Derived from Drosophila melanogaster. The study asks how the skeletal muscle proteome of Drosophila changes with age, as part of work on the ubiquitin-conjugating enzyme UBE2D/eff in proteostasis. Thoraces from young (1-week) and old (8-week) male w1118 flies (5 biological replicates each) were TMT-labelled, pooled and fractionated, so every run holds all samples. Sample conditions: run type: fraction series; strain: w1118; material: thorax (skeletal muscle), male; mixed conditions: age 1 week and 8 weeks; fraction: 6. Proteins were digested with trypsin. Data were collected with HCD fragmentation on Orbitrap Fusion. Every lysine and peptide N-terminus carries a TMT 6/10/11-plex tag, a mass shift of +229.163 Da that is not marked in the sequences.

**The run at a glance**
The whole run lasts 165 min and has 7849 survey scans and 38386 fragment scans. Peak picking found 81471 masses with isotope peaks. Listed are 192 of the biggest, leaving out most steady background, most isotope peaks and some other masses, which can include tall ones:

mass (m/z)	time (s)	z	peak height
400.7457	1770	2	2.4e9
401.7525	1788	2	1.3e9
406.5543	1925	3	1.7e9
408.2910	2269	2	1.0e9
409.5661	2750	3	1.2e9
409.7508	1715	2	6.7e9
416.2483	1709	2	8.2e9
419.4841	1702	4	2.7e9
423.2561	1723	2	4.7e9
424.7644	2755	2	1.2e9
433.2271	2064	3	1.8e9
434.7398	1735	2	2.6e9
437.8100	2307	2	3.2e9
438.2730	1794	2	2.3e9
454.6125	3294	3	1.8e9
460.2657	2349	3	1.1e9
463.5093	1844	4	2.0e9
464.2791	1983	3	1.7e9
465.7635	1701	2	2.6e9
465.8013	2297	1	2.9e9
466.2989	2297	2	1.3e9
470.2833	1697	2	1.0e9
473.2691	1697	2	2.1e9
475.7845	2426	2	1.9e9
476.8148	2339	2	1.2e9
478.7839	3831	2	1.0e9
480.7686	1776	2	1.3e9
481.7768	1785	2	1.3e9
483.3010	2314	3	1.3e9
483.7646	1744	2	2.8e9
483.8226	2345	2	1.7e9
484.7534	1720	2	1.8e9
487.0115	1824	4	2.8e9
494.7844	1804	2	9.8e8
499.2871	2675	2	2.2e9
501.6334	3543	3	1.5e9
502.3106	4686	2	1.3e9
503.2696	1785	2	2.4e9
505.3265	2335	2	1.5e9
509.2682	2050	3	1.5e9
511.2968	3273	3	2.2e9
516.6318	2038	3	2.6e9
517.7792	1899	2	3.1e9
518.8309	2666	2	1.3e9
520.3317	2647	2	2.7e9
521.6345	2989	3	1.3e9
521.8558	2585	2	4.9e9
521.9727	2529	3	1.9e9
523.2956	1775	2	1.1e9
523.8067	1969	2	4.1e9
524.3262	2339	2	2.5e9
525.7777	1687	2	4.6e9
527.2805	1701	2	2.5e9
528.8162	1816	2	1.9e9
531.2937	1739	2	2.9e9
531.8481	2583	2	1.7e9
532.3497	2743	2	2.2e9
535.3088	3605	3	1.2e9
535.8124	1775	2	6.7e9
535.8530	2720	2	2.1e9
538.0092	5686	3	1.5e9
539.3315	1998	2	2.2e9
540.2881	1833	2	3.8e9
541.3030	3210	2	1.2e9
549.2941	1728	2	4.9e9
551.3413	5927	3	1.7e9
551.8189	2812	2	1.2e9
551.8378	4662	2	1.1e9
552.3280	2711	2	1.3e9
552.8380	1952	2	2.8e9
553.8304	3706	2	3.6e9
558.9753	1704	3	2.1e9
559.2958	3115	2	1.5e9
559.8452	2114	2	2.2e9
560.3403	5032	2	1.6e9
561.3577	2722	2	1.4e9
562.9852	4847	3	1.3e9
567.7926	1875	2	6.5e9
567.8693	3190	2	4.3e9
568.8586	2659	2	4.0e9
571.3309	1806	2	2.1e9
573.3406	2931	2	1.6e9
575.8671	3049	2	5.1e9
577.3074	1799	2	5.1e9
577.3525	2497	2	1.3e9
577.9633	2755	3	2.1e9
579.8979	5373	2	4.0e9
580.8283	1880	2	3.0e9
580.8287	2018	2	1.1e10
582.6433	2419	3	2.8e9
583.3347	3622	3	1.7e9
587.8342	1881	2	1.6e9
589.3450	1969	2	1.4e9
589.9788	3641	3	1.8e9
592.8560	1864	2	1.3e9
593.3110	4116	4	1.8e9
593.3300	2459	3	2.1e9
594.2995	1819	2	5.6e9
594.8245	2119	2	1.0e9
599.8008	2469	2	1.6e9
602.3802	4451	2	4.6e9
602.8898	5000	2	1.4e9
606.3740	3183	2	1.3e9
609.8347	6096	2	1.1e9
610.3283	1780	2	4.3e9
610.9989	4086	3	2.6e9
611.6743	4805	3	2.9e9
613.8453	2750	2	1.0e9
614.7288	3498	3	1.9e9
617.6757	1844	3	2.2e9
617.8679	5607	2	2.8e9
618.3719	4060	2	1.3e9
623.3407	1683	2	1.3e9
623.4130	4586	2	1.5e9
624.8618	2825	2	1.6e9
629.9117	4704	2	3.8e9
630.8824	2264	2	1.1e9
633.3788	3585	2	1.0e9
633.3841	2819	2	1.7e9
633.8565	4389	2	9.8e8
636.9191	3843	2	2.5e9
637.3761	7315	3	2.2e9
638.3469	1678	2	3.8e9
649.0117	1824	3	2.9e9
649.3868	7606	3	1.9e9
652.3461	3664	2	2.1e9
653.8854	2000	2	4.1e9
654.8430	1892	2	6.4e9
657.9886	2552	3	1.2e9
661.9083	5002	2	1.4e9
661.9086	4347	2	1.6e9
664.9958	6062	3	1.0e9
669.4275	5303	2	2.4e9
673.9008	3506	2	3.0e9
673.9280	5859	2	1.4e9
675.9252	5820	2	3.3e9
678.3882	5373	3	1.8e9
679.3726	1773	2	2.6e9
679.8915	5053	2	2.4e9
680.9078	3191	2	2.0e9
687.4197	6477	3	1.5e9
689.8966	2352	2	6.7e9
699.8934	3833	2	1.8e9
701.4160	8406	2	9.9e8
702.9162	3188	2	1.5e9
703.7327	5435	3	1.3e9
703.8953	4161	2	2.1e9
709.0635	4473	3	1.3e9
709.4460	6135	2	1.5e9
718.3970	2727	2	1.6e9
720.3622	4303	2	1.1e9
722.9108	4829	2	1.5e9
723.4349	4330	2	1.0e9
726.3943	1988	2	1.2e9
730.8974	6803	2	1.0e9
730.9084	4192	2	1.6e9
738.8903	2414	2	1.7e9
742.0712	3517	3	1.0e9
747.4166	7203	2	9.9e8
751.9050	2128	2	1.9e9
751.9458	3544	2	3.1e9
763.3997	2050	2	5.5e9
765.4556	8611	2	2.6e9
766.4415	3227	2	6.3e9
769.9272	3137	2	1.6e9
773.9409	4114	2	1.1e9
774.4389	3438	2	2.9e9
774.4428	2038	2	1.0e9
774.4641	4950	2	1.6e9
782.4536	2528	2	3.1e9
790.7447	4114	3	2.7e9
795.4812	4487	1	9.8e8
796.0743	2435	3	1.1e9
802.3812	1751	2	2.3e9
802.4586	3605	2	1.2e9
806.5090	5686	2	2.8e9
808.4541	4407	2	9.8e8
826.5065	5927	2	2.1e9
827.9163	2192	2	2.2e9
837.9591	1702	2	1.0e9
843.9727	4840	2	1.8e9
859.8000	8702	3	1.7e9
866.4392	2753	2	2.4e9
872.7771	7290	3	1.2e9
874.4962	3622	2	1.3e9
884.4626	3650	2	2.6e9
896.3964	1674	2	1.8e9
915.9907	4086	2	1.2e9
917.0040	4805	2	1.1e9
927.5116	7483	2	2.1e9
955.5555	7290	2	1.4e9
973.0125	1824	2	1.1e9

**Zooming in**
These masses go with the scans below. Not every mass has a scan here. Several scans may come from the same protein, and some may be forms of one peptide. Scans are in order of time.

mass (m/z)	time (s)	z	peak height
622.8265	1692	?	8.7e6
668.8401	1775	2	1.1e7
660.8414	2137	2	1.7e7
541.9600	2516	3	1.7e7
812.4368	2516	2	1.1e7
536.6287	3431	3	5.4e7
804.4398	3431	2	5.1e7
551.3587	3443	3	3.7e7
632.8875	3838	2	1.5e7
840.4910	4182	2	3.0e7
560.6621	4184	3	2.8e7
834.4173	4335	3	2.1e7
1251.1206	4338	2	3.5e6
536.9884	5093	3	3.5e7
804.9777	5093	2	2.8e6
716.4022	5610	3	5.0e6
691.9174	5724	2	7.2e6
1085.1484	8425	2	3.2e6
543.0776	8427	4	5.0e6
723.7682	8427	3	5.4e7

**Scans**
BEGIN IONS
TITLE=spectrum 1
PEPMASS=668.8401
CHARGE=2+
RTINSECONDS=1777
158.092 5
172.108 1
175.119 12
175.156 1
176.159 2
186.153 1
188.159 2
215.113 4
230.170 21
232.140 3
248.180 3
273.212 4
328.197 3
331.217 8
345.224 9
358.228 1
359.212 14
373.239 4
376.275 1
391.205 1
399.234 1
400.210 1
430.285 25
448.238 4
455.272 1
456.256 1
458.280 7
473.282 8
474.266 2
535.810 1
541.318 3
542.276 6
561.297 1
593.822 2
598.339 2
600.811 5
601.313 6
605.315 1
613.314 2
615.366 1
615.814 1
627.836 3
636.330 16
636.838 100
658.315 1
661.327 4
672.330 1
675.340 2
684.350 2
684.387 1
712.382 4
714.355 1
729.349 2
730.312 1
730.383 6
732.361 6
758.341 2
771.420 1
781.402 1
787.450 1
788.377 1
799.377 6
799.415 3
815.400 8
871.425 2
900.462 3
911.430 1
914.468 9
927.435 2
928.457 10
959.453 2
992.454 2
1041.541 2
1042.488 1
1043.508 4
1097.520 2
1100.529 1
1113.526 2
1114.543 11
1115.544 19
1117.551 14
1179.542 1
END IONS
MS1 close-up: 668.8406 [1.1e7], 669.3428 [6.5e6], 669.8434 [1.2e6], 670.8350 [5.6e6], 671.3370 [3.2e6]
Ion assignments: precursor-CH4SO^2 636.838; a2 430.285; cleaved tag 230.170; b1 359.212; y1 175.119; b7-CH4SO 928.457; y9-CH4SO 914.468; y3 345.224; a1 331.217; y8-CH4SO 815.400; b2 458.280; y7 732.361; y1-NH3 158.092; y2-NH3 215.113; b5-CH4SO 712.382; y3-NH3 328.197; b6-CH4SO 799.415; y2 232.140; b3-CH4SO 541.318; b8-CH4SO 1041.541; b7 992.454; b4-CH4SO 598.339; y4 474.266; y6 675.340; b3 605.315; y4-H2O 456.256; y7-H2O 714.355; y5 561.297; y6-NH3 658.315
Sequence: EVM[+15.9949]GNSELGR
Confidence in the match: confident

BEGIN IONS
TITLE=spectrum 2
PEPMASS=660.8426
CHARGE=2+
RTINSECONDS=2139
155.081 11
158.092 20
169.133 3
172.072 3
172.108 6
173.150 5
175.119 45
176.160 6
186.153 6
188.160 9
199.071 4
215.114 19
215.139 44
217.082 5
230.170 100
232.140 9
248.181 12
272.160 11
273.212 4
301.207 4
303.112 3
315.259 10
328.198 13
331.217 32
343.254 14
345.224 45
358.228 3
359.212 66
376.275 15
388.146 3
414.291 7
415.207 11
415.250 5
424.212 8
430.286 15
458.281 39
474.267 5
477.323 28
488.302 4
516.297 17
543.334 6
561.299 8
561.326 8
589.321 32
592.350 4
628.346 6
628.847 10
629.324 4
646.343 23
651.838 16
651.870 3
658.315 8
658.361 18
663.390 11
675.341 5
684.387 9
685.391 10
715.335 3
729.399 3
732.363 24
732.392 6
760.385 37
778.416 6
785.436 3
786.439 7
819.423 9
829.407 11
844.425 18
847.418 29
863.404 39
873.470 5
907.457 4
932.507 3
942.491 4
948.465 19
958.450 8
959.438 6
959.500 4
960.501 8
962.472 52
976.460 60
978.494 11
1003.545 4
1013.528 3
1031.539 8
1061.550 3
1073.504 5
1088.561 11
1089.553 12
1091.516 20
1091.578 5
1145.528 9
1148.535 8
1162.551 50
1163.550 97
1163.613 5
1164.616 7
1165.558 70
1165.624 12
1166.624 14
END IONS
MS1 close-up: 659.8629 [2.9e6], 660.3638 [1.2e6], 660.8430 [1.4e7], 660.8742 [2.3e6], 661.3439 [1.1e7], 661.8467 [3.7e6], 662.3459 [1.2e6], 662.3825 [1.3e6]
Relative to scan 1, the neutral mass is about 16.00 Da lighter. The peaks in common include that scan's b2, y1, y2, y3, y4, y5, y6 and y7. Shifted by that mass: that scan's b3 to 589.321, b7 to 976.460.
Ion assignments: cleaved tag 230.170; b1 359.212; b7 976.460; y9 962.472; y1 175.119; y3 345.224; b2 458.281; y8 863.404; b5 760.385; b3 589.321; a1 331.217; b6 847.418; y7 732.363; b4 646.343; y1-NH3 158.092; a7 948.465; y2-NH3 215.114; precursor-H2O^2 651.838; a2 430.286; y3-NH3 328.198; b8 1089.553; b6-H2O 829.407; y2 232.140; a6 819.423; b7-H2O 958.450; a3 561.326; y5 561.299; y6-NH3 658.315; b7-NH3 959.438; a5 732.392; y6 675.341; internal-SE 217.082; y4 474.267; internal-SE-H2O 199.071; a8 1061.550; internal-GNSE 388.146; y7-NH3 715.335; internal-GN 172.072; internal-MGN 303.112
Sequence: EVMGNSELGR
Confidence in the match: confident

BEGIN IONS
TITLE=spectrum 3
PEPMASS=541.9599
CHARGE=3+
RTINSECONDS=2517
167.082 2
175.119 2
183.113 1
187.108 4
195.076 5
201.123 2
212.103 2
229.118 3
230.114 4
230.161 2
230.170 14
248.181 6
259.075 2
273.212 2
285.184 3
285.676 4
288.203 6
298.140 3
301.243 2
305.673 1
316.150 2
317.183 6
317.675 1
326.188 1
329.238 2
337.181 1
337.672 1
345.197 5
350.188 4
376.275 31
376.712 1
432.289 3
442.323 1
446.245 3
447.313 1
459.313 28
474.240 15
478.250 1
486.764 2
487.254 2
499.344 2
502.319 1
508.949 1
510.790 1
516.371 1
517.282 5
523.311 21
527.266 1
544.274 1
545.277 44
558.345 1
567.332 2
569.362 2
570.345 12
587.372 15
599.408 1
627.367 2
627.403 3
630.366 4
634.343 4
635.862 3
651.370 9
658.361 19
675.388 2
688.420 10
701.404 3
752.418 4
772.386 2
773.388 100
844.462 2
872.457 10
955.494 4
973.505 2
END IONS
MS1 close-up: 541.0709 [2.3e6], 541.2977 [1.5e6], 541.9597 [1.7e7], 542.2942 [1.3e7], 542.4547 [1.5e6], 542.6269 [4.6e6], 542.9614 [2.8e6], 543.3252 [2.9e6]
Ion assignments: b5 773.388; b3 545.277; y1 376.275; y2-CH4SO 459.313; y2 523.311; b4 658.361; y3-CH4SO 587.372; b2 474.240; cleaved tag 230.170; b6 872.457; y4-CH4SO 688.420; y3 651.370; b1 345.197; a3 517.282; internal-TQ 230.114; y3-NH3 634.343; y4 752.418; b7-H2O 955.494; a4 630.366; internal-ID 229.118; a2 446.245; internal-DVT-H2O 298.140; a6 844.462; internal-VT 201.123; b7 973.505; internal-TQ-H2O 212.103; internal-DVT 316.150; y3-NH3^2 317.675; b3-H2O 527.266; y3^2 326.188; internal-VT-H2O 183.113; y4^2 376.712
Sequence: DEAIDVTQM[+15.9949]K
Confidence in the match: confident

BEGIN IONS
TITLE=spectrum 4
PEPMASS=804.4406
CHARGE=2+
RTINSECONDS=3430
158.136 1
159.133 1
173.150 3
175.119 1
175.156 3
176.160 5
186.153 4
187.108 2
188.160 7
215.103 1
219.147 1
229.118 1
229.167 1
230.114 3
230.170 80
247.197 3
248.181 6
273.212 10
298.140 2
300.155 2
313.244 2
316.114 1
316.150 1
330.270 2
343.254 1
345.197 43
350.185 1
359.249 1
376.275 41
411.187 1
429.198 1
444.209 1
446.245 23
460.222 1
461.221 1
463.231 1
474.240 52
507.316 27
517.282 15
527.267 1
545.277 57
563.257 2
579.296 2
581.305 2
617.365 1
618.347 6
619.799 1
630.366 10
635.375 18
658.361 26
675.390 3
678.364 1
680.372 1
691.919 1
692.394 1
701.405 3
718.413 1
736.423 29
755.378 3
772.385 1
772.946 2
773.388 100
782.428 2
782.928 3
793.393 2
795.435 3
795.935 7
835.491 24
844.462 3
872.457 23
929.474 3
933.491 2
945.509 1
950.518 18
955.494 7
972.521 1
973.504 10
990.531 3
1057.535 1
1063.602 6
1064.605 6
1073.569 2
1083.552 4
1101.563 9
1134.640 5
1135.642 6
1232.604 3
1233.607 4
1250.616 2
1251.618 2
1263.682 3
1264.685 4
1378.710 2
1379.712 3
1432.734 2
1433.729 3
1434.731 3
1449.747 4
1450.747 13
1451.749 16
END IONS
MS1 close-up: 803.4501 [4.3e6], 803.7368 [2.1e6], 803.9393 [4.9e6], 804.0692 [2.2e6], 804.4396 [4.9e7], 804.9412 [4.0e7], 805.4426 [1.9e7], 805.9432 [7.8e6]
Relative to scan 3, the neutral mass is about 15.99 Da lighter. The peaks in common include that scan's b1, b2, b3, b4, b5, b6, b7 and y1. Shifted by that mass: that scan's y2 to 507.316, y3 to 635.375, y4 to 736.423.
Ion assignments: b5 773.388; cleaved tag 230.170; b3 545.277; b2 474.240; b1 345.197; y1 376.275; y4 736.423; y2 507.316; b4 658.361; y5 835.491; a2 446.245; b6 872.457; y3 635.375; y6 950.518; a3 517.282; b7 973.504; a4 630.366; b8 1101.563; b7-H2O 955.494; y7+i 1064.605; y8+i 1135.642; y7 1063.602; y3-NH3 618.347; y8 1134.640; y9+i 1264.685; b8-H2O 1083.552; b9+i 1233.607; b9 1232.604; a6 844.462; y9 1263.682; internal-TQ 230.114; precursor-H2O^2 795.435; b5-H2O 755.378; a8 1073.569; internal-AID 300.155; y6-NH3 933.491; internal-DV-CO 187.108; internal-DVT-H2O 298.140; a7 945.509; internal-EAID 429.198; internal-DV 215.103; y3-H2O 617.365; internal-DVT 316.150; y4-H2O 718.413; y1-NH3 359.249; b3-H2O 527.267; internal-ID 229.118; internal-DVTQ 444.209; internal-VTQM 460.222
Sequence: DEAIDVTQMK
Confidence in the match: confident

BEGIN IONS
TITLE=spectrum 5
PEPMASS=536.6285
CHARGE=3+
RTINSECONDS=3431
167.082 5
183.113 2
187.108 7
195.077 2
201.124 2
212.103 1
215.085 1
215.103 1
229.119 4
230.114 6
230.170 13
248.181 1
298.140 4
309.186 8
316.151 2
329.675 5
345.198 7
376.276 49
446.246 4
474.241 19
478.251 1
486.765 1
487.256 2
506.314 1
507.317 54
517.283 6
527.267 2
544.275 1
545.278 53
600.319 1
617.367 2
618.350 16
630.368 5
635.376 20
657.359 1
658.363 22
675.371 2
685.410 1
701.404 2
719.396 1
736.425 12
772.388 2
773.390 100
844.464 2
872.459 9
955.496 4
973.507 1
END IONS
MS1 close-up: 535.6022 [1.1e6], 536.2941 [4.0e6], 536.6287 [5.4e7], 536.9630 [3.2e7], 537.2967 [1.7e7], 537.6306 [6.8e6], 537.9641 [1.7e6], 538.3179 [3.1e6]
Same neutral mass as scan 4, in a different charge state and at about the same time. Recurring here: that scan's b4, b5, b6, b7, y1, y2, y3 and y4.
Ion assignments: b5 773.390; y2 507.317; b3 545.278; y1 376.276; b4 658.363; y3 635.376; b2 474.241; y3-NH3 618.350; cleaved tag 230.170; y4 736.425; b6 872.459; b1 345.198; internal-DV-CO 187.108; internal-TQ 230.114; a3 517.283; a4 630.368; b7-H2O 955.496; internal-DVT-H2O 298.140; internal-ID 229.119; a2 446.246; y3-H2O 617.367; internal-VT 201.124; internal-DVT 316.151; a6 844.464; internal-VT-H2O 183.113; b3-H2O 527.267; internal-TQ-H2O 212.103; b7 973.507; internal-DV 215.103; y4-NH3 719.396
Sequence: DEAIDVTQMK
Confidence in the match: confident

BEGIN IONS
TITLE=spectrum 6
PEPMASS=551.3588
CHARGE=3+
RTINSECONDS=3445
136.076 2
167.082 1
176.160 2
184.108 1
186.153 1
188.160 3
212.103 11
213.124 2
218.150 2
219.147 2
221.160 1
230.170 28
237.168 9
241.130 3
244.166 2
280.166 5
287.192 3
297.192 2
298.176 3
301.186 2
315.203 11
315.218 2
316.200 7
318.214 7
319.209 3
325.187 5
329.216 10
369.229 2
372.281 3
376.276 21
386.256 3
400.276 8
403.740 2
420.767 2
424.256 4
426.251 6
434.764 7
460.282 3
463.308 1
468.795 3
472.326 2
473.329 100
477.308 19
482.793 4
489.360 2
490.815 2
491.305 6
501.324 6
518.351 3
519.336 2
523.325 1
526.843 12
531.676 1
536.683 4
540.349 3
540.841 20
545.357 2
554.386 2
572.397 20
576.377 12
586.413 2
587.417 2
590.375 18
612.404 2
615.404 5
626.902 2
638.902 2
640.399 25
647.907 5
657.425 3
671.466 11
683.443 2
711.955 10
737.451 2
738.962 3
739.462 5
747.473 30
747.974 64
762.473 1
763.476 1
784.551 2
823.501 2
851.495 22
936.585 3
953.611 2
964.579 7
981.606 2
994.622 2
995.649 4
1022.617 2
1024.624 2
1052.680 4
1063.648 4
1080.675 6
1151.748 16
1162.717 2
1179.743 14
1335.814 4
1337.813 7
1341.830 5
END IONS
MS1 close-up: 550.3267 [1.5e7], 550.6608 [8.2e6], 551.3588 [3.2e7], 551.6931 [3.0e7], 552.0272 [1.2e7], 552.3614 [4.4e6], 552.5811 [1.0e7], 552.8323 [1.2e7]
Ion assignments: y2 473.329; cleaved tag 230.170; b4-NH3 640.399; b6-NH3 851.495; y1 376.276; b8^2 540.841; y3 572.397; b9^2 590.375; y8 1151.748; b9 1179.743; y8^2 576.377; y4 671.466; internal-PN 212.103; b4^2 329.216; y2^2 237.168; b2 400.276; b7-NH3 964.579; b6^2 434.764; b6-NH3^2 426.251; b7^2 491.305; b3 501.324; b8 1080.675; internal-PNI 325.187; a8 1052.680; y7 995.649; b7-NH3^2 482.793; b8-NH3 1063.648; internal-PNIV 424.256; b1 287.192; a2 372.281; b4 657.425; y9^2 626.902; b5-NH3 737.451; precursor-H2O^3 545.357; y5 784.551; a7 953.611; b10^2 638.902; b9-NH3 1162.717; y10^2 683.443; b7 981.606; b5-NH3^2 369.229; y3-H2O 554.386; internal-PN-CO 184.108; internal-PNIVV 523.325
Sequence: GITRPNIVVPK
Confidence in the match: confident

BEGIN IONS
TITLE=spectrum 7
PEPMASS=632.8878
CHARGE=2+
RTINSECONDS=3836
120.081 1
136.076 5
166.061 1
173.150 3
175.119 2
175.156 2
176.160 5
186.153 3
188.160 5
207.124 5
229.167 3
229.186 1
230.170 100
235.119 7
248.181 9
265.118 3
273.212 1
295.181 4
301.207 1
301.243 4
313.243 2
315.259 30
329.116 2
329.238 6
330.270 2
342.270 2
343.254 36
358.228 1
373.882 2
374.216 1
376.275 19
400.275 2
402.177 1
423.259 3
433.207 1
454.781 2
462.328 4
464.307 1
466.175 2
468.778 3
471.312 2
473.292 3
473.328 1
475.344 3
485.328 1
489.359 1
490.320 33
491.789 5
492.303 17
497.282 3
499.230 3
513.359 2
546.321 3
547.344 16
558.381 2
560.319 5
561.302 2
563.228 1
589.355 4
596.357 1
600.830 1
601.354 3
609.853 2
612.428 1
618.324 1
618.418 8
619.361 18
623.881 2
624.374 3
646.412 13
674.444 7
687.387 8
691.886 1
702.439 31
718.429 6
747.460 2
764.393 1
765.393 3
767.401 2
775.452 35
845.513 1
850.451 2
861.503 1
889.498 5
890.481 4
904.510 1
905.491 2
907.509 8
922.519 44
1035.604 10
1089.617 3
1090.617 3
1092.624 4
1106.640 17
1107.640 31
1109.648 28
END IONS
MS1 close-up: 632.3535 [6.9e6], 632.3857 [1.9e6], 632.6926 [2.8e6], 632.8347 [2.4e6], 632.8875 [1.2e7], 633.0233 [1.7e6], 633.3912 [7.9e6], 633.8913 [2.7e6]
Ion assignments: cleaved tag 230.170; y6 922.519; b1 343.254; b5 775.452; b2 490.320; a1 315.259; y1 376.275; y3 619.361; b3 547.344; b4 646.412; a4 618.418; y4 718.429; b6 889.498; a2 462.328; precursor-NH3^2 624.374; y3-H2O 601.354; y2-NH3 473.292; a5 747.460; precursor-H2O^2 623.881; y6-NH3 905.491; y6-H2O 904.510; imm F 120.081; a6 861.503; internal-FGVE 433.207
Sequence: IFGVENK
Confidence in the match: confident

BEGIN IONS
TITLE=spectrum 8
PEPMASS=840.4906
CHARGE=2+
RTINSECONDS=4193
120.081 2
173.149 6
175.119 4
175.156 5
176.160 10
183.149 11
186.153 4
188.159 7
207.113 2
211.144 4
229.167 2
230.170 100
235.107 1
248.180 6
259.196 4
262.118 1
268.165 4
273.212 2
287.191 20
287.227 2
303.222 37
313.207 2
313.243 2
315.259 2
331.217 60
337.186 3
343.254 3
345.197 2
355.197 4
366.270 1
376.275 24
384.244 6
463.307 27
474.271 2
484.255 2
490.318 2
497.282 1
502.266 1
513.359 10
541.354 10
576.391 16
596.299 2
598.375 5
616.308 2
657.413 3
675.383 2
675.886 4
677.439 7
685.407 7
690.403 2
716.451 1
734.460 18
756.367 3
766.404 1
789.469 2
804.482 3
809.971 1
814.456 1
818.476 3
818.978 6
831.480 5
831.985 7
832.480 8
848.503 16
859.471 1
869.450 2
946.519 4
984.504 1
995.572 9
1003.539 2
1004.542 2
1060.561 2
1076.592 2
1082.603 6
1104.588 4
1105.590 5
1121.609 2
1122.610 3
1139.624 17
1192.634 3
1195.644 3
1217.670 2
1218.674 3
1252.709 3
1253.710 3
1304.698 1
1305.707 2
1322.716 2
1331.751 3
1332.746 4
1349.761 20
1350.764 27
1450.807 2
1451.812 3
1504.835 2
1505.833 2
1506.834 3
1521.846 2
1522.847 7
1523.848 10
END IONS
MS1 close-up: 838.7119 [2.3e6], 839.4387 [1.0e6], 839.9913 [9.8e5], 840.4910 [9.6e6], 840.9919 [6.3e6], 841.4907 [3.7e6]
Ion assignments: cleaved tag 230.170; b1 331.217; a1 303.222; y2 463.307; y11+i 1350.764; y1 376.275; y11 1349.761; y5 734.460; y9 1139.624; y3 576.391; y6 848.503; internal-PI-CO 183.149; a3 513.359; b3 541.354; y7 995.572; b6 832.480; precursor-H2O^2+i 831.985; y4 677.439; b5 685.407; y8 1082.603; b4 598.375; precursor-H2O^2 831.480; b9+i 1105.590; b7 946.519; b9 1104.588; internal-PIG 268.165; internal-PI 211.144; y11-NH3 1332.746; internal-PIGS 355.197; a6 804.482; y10+i 1253.710; y9-H2O+i 1122.610; a5 657.413; b10+i 1218.674; y11-H2O 1331.751; y10 1252.709; b8+i 1004.542; y9-H2O 1121.609; y11^2 675.383; imm F 120.081; b10 1217.670; b8 1003.539; internal-PIGSFN 616.308; a9 1076.592; b11+i 1305.707; internal-SF-CO 207.113; internal-SF 235.107; b11 1304.698; internal-FN 262.118; internal-PIGSF 502.266; y5-H2O 716.451
Sequence: TPIGSFNGTLSK
Confidence in the match: confident

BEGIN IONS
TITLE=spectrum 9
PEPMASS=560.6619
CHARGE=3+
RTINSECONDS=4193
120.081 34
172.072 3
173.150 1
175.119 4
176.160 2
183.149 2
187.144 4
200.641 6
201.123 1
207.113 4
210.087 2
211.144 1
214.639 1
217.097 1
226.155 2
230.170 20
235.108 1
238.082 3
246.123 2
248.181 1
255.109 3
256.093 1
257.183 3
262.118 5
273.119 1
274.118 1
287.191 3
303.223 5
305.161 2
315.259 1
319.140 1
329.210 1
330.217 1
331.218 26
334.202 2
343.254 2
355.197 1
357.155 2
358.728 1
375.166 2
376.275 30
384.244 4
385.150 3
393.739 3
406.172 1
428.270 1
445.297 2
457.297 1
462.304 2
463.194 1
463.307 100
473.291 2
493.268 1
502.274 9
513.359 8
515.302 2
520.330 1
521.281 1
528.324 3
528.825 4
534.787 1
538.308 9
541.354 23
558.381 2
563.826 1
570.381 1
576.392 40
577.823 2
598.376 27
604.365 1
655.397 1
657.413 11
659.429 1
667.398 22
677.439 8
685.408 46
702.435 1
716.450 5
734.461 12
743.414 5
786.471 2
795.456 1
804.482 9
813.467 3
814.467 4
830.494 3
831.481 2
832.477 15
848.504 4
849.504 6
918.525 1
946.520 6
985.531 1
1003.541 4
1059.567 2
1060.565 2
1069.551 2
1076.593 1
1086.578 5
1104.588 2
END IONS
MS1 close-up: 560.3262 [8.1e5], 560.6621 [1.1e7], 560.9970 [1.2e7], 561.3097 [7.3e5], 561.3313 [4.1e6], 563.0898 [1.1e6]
The same neutral mass as scan 8, in a different charge state and at about the same time. The peaks in common include scan 8's b8, b9, y1, y2, y3, y4, y5 and y6.
Ion assignments: y2 463.307; b5 685.408; y3 576.392; imm F 120.081; y1 376.275; b4 598.376; b1 331.218; b3 541.354; b5-H2O 667.398; cleaved tag 230.170; b6 832.477; y5 734.461; a5 657.413; a6 804.482; y4 677.439; a3 513.359; b7 946.520; internal-FN 262.118; y5-H2O 716.450; b9-H2O 1086.578; a1 303.223; y6 848.504; b8 1003.541; internal-SF-CO 207.113; b6-H2O 814.467; internal-NGT-H2O 255.109; y6-H2O 830.494; internal-NG 172.072; b9 1104.588; y2-H2O 445.297; y3-H2O 558.381; y6-NH3 831.481; internal-PI-CO 183.149; y4-H2O^2 330.217; b2 428.270; internal-SF 235.108; a4 570.381; internal-PIGS 355.197; internal-FNG 319.140; y4-H2O 659.429; b8-H2O 985.531; internal-NGT 273.119; y5-H2O^2 358.728; internal-PI 211.144; a9 1076.593; internal-GSFN 406.172; a7 918.525; internal-LS 201.123; internal-SF-H2O 217.097
Sequence: TPIGSFNGTLSK
Confidence in the match: confident

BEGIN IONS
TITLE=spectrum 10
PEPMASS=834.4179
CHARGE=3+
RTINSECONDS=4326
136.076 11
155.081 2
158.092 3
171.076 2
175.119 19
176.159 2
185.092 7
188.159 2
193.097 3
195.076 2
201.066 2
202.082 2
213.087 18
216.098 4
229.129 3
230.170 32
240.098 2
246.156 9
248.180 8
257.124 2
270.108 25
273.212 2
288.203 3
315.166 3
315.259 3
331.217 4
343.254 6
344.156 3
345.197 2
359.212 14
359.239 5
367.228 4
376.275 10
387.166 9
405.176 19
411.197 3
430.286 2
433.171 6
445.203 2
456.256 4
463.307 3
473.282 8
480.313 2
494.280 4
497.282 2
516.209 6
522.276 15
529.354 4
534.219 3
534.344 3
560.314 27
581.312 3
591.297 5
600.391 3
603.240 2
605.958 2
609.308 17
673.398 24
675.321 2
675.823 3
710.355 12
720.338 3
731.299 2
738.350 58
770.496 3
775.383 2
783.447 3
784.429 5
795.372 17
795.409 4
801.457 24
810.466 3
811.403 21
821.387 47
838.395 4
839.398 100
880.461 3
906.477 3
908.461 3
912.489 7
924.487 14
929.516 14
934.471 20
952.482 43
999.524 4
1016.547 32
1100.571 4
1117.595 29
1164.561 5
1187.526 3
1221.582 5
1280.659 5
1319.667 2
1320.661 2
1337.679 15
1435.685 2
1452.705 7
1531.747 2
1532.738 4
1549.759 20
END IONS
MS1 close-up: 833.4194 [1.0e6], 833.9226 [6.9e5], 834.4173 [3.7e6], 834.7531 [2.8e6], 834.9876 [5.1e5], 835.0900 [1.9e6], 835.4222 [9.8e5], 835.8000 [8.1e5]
Ion assignments: b5 839.398; b4 738.350; b5-H2O 821.387; b6 952.482; cleaved tag 230.170; y9 1016.547; y10 1117.595; y5 560.314; internal-PDG 270.108; y7 801.457; y6 673.398; a5 811.403; b6-H2O 934.471; y14 1549.759; y1 175.119; internal-PD 213.087; b3 609.308; b2 522.276; y12 1337.679; y8 929.516; b1 359.212; a6 924.487; a4 710.355; imm Y 136.076; y2 246.156; y4 473.282; y13 1452.705; internal-PD-CO 185.092; y8-NH3 912.489; internal-PDGY 433.171; b9 1221.582; y11 1280.659; y3 359.239; y7-NH3 784.429; b8 1164.561; b3-H2O 591.297; y4-NH3 456.256; a1 331.217; internal-SQ 216.098; y10-NH3 1100.571; y9-NH3 999.524; a2 494.280; y14-NH3 1532.738; b4-H2O 720.338; y2-NH3 229.129; internal-LSN 315.166; a3 581.312; internal-PDGYT 534.219; y1-NH3 158.092; y7-H2O 783.447; internal-SQQ 344.156; y12-NH3 1320.661; internal-QQ 257.124; y14-H2O 1531.747; internal-SN 202.082; y12-H2O 1319.667; internal-TSQQ 445.203; y14^2 775.383; y13-NH3 1435.685
Sequence: EYSETIPDGYTSQQLSNLAR
Confidence in the match: confident

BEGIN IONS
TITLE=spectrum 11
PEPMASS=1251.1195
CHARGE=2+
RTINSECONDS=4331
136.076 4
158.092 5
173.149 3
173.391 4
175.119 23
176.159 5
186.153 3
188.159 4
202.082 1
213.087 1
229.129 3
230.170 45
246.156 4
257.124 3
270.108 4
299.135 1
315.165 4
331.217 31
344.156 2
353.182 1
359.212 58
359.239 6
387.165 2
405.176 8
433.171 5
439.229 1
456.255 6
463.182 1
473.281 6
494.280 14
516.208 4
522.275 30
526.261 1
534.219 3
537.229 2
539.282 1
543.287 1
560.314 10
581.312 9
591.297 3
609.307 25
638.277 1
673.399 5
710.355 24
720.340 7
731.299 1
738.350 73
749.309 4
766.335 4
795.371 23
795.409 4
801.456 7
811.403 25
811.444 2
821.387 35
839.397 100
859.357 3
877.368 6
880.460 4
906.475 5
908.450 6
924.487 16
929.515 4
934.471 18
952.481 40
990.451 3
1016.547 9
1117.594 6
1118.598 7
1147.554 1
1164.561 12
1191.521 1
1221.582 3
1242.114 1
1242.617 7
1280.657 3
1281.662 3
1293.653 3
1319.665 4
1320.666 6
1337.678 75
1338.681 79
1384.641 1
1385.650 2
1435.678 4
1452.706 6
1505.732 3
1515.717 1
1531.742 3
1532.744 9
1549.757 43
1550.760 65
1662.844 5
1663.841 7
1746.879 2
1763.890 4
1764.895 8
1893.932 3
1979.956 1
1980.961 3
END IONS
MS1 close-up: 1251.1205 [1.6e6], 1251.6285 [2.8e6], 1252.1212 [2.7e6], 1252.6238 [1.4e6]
The same neutral mass as scan 10, at another charge and at about the same time. Recurring here: scan 10's y7, y8, y9, y10, y11, y12, y13 and y14.
Ion assignments: b5 839.397; y12+i 1338.681; y12 1337.678; b4 738.350; y14+i 1550.760; b1 359.212; cleaved tag 230.170; y14 1549.757; b6 952.481; b5-H2O 821.387; a1 331.217; b2 522.275; a5 811.403; b3 609.307; a4 710.355; y1 175.119; b6-H2O 934.471; a6 924.487; a2 494.280; b8 1164.561; y5 560.314; y14-NH3 1532.744; a3 581.312; y9 1016.547; y16+i 1764.895; y15+i 1663.841; precursor-NH3^2 1242.617; b4-H2O 720.340; y7 801.456; y10+i 1118.598; y12-H2O+i 1320.666; y10 1117.594; y3 359.239; y4-NH3 456.255; y4 473.281; y13 1452.706; y15 1662.844; internal-PDGY 433.171; y6 673.399; y1-NH3 158.092; y8 929.515; y12-H2O 1319.665; y16 1763.890; internal-LSN 315.165; y2 246.156; imm Y 136.076; internal-PDG 270.108; y13-NH3 1435.678; y11+i 1281.662; internal-PDGYT 534.219; b9 1221.582; y18+i 1980.961; b3-H2O 591.297; y14-H2O 1531.742; internal-QQ 257.124; y11 1280.657; y2-NH3 229.129; internal-SQQ 344.156; b10+i 1385.650; b10 1384.641; internal-SN 202.082; y18 1979.956; internal-PD 213.087; precursor-H2O^2 1242.114; y5-NH3 543.287
Sequence: EYSETIPDGYTSQQLSNLAR
Confidence in the match: confident

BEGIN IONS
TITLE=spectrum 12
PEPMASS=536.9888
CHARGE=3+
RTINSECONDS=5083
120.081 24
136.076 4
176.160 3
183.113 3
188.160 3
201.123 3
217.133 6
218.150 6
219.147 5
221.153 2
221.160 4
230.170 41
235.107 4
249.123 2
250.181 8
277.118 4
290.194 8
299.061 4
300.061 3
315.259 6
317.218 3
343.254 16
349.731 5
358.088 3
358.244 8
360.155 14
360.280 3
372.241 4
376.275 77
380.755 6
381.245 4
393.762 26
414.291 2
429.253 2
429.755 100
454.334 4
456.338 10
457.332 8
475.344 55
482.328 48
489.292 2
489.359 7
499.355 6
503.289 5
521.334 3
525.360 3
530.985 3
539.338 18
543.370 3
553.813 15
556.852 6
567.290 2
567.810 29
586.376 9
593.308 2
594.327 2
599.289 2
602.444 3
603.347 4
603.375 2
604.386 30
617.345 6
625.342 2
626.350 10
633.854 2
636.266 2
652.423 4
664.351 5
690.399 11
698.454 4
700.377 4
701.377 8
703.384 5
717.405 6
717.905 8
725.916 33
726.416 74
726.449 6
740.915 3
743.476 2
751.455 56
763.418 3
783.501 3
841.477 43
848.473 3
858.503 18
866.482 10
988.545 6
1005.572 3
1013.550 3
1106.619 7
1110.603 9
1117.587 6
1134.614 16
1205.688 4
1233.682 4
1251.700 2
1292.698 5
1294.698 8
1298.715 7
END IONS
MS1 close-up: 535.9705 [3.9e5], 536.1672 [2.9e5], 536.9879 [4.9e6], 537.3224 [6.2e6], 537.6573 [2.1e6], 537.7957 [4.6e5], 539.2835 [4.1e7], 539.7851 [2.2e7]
Ion assignments: b5^2 429.755; y1 376.275; y4 751.455; y2 475.344; b2-NH3 482.328; b5-NH3 841.477; cleaved tag 230.170; y3 604.386; b7^2 567.810; imm F 120.081; b5 858.503; b7 1134.614; b1 343.254; internal-PFD 360.155; y5 866.482; y7 1110.603; y3-H2O 586.376; b2^2 250.181; y2-H2O 457.332; b3-NH3^2 290.194; a7 1106.619; b6-NH3 988.545; a1 315.259; b8^2 617.345; b4-NH3 726.449; b2 499.355; b7-NH3 1117.587; b6^2 503.289; b8 1233.682; a8 1205.688; internal-FE 277.118; b4^2 372.241; precursor-H2O^3 530.985; b6 1005.572; y5-H2O 848.473; y6 1013.550; y8-NH3^2 625.342; y8^2 633.854; internal-FE-CO 249.123; internal-PFDFE 636.266; b4 743.476
Sequence: LRPFDFEVK
Confidence in the match: confident

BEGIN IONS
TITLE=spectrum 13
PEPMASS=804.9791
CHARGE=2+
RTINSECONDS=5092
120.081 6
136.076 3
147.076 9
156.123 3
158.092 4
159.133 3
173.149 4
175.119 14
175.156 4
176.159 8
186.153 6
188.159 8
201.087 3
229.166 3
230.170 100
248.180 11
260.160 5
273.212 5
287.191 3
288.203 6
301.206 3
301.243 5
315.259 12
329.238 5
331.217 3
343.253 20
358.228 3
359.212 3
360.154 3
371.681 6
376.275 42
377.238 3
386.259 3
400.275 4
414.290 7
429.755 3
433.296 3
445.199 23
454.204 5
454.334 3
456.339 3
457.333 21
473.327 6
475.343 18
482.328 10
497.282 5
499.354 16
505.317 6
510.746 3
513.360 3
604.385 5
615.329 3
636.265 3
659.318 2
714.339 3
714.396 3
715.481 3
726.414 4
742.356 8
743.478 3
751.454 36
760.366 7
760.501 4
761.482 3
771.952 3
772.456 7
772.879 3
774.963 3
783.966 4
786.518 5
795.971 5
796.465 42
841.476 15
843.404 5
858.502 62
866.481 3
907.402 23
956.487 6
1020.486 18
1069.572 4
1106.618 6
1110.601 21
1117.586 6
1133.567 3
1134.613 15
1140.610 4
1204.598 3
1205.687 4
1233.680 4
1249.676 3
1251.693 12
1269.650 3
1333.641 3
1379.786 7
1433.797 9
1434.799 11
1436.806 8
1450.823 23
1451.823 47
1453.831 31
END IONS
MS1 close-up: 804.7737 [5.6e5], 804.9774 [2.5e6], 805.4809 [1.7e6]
Same neutral mass as scan 12, at another charge and at about the same time. The peaks in common include scan 12's b7, b8, y1, y2, y3, y4, y5 and y7.
Ion assignments: cleaved tag 230.170; b5 858.502; precursor-NH3^2 796.465; y1 376.275; y4 751.454; y7 1110.601; y2-H2O 457.333; b1 343.253; y2 475.343; b2 499.354; b7 1134.613; b5-NH3 841.476; a1 315.259; b2-NH3 482.328; a7 1106.618; b7-NH3 1117.586; imm F 120.081; precursor-H2O^2 795.971; y3 604.385; b8 1233.680; a8 1205.687; internal-PFD 360.154; y5 866.481; y8-NH3 1249.676; b4 743.478; a4 715.481; b5^2 429.755; internal-PFDFE 636.265
Sequence: LRPFDFEVK
Confidence in the match: confident

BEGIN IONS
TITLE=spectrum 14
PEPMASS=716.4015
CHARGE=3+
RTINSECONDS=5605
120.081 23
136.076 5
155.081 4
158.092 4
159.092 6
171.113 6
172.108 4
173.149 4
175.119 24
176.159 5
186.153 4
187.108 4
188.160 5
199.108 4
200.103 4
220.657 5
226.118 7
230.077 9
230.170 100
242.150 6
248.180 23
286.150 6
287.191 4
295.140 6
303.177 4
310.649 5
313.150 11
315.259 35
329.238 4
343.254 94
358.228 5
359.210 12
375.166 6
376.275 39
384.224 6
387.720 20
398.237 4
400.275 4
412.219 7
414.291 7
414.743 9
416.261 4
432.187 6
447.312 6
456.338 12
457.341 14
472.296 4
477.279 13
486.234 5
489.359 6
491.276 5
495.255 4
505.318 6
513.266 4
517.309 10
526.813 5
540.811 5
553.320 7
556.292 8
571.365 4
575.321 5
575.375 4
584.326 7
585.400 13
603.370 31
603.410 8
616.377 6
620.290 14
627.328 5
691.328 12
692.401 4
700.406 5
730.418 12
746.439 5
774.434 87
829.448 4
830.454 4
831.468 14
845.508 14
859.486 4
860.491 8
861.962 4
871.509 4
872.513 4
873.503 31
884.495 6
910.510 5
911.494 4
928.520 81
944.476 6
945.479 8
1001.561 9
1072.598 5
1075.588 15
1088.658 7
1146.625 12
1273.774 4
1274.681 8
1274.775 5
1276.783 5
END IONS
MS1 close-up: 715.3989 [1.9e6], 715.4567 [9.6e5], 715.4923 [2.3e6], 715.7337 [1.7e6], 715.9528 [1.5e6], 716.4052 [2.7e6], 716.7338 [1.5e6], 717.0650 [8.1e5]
Ion assignments: cleaved tag 230.170; b1 343.254; b5 774.434; y8 928.520; a1 315.259; b6 873.503; b3 603.370; y1 175.119; imm F 120.081; y9 1075.588; a6 845.508; y7 831.468; y10 1146.625; y6 730.418; internal-PTN 313.150; y4 517.309; b7 1001.561; y11 1274.681; internal-PTNV 412.219; internal-PTN-H2O 295.140; y5 616.377; internal-PT-CO 171.113; y2-NH3 286.150; internal-PYNG 432.187; internal-LQ 242.150; internal-PYN 375.166; y8-H2O 910.510; b8 1072.598; a5 746.439; imm Y 136.076; internal-QA-CO 172.108; y8-NH3 911.494; a3 575.375; y3 416.261; internal-QA 200.103; y1-NH3 158.092; y2 303.177; internal-PTNVT 513.266; internal-PT 199.108
Sequence: IPYNGVQAFPTNVTLQR
Confidence in the match: confident

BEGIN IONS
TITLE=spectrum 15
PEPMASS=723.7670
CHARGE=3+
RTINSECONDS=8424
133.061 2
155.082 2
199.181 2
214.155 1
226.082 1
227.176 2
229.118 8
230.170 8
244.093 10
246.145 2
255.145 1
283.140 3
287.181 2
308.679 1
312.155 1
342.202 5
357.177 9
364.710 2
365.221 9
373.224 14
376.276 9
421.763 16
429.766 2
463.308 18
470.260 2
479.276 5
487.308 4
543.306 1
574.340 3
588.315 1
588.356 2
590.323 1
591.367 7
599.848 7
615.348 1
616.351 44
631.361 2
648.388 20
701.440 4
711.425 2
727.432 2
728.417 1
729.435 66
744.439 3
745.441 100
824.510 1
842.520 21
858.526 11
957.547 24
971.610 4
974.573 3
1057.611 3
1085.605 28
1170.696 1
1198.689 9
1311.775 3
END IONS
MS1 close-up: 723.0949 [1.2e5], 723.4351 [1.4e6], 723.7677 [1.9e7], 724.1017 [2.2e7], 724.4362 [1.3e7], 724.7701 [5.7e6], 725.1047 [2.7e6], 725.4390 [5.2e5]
Ion assignments: y5 745.441; b5 729.435; b4 616.351; b8 1085.605; b7 957.547; b6 842.520; y4 648.388; y2 463.308; y5^2 373.224; y6 858.526; internal-DQ 244.093; y1 376.276; internal-LDQ 357.177; b9 1198.689; cleaved tag 230.170; internal-LD 229.118; y3 591.367; internal-ILD 342.202; b3 487.308; a5 701.440; y7 971.610; internal-PGQ 283.140; b10 1311.775; a8 1057.611; y3-NH3 574.340; y5-H2O 727.432; y4-NH3 631.361; internal-IL 227.176; y6^2 429.766; b5-H2O 711.425; internal-PG 155.082; internal-IL-CO 199.181; y5-NH3^2 364.710; a4 588.356; internal-ILDQ 470.260; y3-H2O^2 287.181; a9 1170.696; y5-NH3 728.417; b6-H2O 824.510
Sequence: GSLEILDQLLLPGQSK
Confidence in the match: confident

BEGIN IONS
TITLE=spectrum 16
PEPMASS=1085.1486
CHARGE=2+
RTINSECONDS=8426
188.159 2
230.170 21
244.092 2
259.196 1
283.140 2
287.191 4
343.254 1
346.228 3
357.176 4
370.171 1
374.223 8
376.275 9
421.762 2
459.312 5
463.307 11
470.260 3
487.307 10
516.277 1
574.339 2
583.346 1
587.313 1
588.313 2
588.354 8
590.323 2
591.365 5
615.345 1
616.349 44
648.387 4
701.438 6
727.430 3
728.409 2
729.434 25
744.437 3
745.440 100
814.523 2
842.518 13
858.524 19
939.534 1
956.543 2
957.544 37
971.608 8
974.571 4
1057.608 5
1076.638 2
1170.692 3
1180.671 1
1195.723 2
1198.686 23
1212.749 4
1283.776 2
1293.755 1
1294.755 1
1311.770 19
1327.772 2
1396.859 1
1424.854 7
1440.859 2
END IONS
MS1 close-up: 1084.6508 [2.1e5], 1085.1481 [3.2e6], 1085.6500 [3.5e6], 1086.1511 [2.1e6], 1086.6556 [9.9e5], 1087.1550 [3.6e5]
The same neutral mass as scan 15, at another charge and at about the same time. Recurring here: that scan's b10, y1, y2, y3, y4, y5, y6 and y7.
Ion assignments: y5 745.440; b4 616.349; b7 957.544; b5 729.434; b9 1198.686; cleaved tag 230.170; y6 858.524; b10 1311.770; b6 842.518; y2 463.307; b3 487.307; y1 376.275; y7 971.608; a4 588.354; b2 374.223; b11 1424.854; a5 701.438; a3 459.312; y3 591.365; y9 1212.749; y4 648.387; b1 287.191; internal-LDQ 357.176; a9 1170.692; internal-ILDQ 470.260; a2 346.228; y5-H2O 727.430; y5-NH3 728.409; y10 1327.772; y9-NH3 1195.723; a10 1283.776; y3-NH3 574.339; y11 1440.859; precursor-NH3^2 1076.638; a6 814.523; internal-DQ 244.092; internal-PGQ 283.140; a11 1396.859; b9-H2O 1180.671; b7-H2O 939.534; b10-H2O+i 1294.755; b10-H2O 1293.755; internal-PGQS 370.171; a1 259.196
Sequence: GSLEILDQLLLPGQSK
Confidence in the match: confident

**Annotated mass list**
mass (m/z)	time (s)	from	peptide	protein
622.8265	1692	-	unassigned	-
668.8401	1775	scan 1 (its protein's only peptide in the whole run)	EVM[+15.9949]GNSELGR	Cyp4e2 (rests on one peptide)
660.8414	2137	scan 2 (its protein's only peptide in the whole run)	EVMGNSELGR	Cyp4e2 (rests on one peptide)
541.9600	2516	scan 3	DEAIDVTQM[+15.9949]K	CG11334
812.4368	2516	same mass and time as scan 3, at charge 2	DEAIDVTQM[+15.9949]K	CG11334
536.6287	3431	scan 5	DEAIDVTQMK	CG11334
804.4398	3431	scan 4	DEAIDVTQMK	CG11334
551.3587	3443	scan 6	GITRPNIVVPK	Sply
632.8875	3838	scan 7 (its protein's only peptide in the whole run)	IFGVENK	Piezo (rests on one peptide)
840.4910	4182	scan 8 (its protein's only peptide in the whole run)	TPIGSFNGTLSK	FI23938p1 (T1W0I3) (rests on one peptide)
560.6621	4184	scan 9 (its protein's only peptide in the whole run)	TPIGSFNGTLSK	FI23938p1 (T1W0I3) (rests on one peptide)
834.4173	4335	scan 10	EYSETIPDGYTSQQLSNLAR	omega-amidase (Q9VHE4)
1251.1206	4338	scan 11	EYSETIPDGYTSQQLSNLAR	omega-amidase (Q9VHE4)
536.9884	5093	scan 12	LRPFDFEVK	Sply
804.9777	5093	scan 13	LRPFDFEVK	Sply
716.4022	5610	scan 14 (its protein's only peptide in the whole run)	IPYNGVQAFPTNVTLQR	Thin, isoform C (B7YZK8) (rests on one peptide)
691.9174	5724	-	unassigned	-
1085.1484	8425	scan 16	GSLEILDQLLLPGQSK	CG11334
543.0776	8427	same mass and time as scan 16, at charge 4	GSLEILDQLLLPGQSK	CG11334
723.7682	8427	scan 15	GSLEILDQLLLPGQSK	CG11334

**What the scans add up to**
- Scans 3, 4, 5, 15 and 16: 2 peptides of Methylthioribose-1-phosphate isomerase (CG11334, Q9V9X4). These scans cover residues 11-26 and 112-121 of its 364 residues.
- Scans 6, 12 and 13: 2 peptides of Sphingosine-1-phosphate lyase (Sply, Q9V7Y2). These scans cover residues 218-228 and 323-331 of its 545 residues.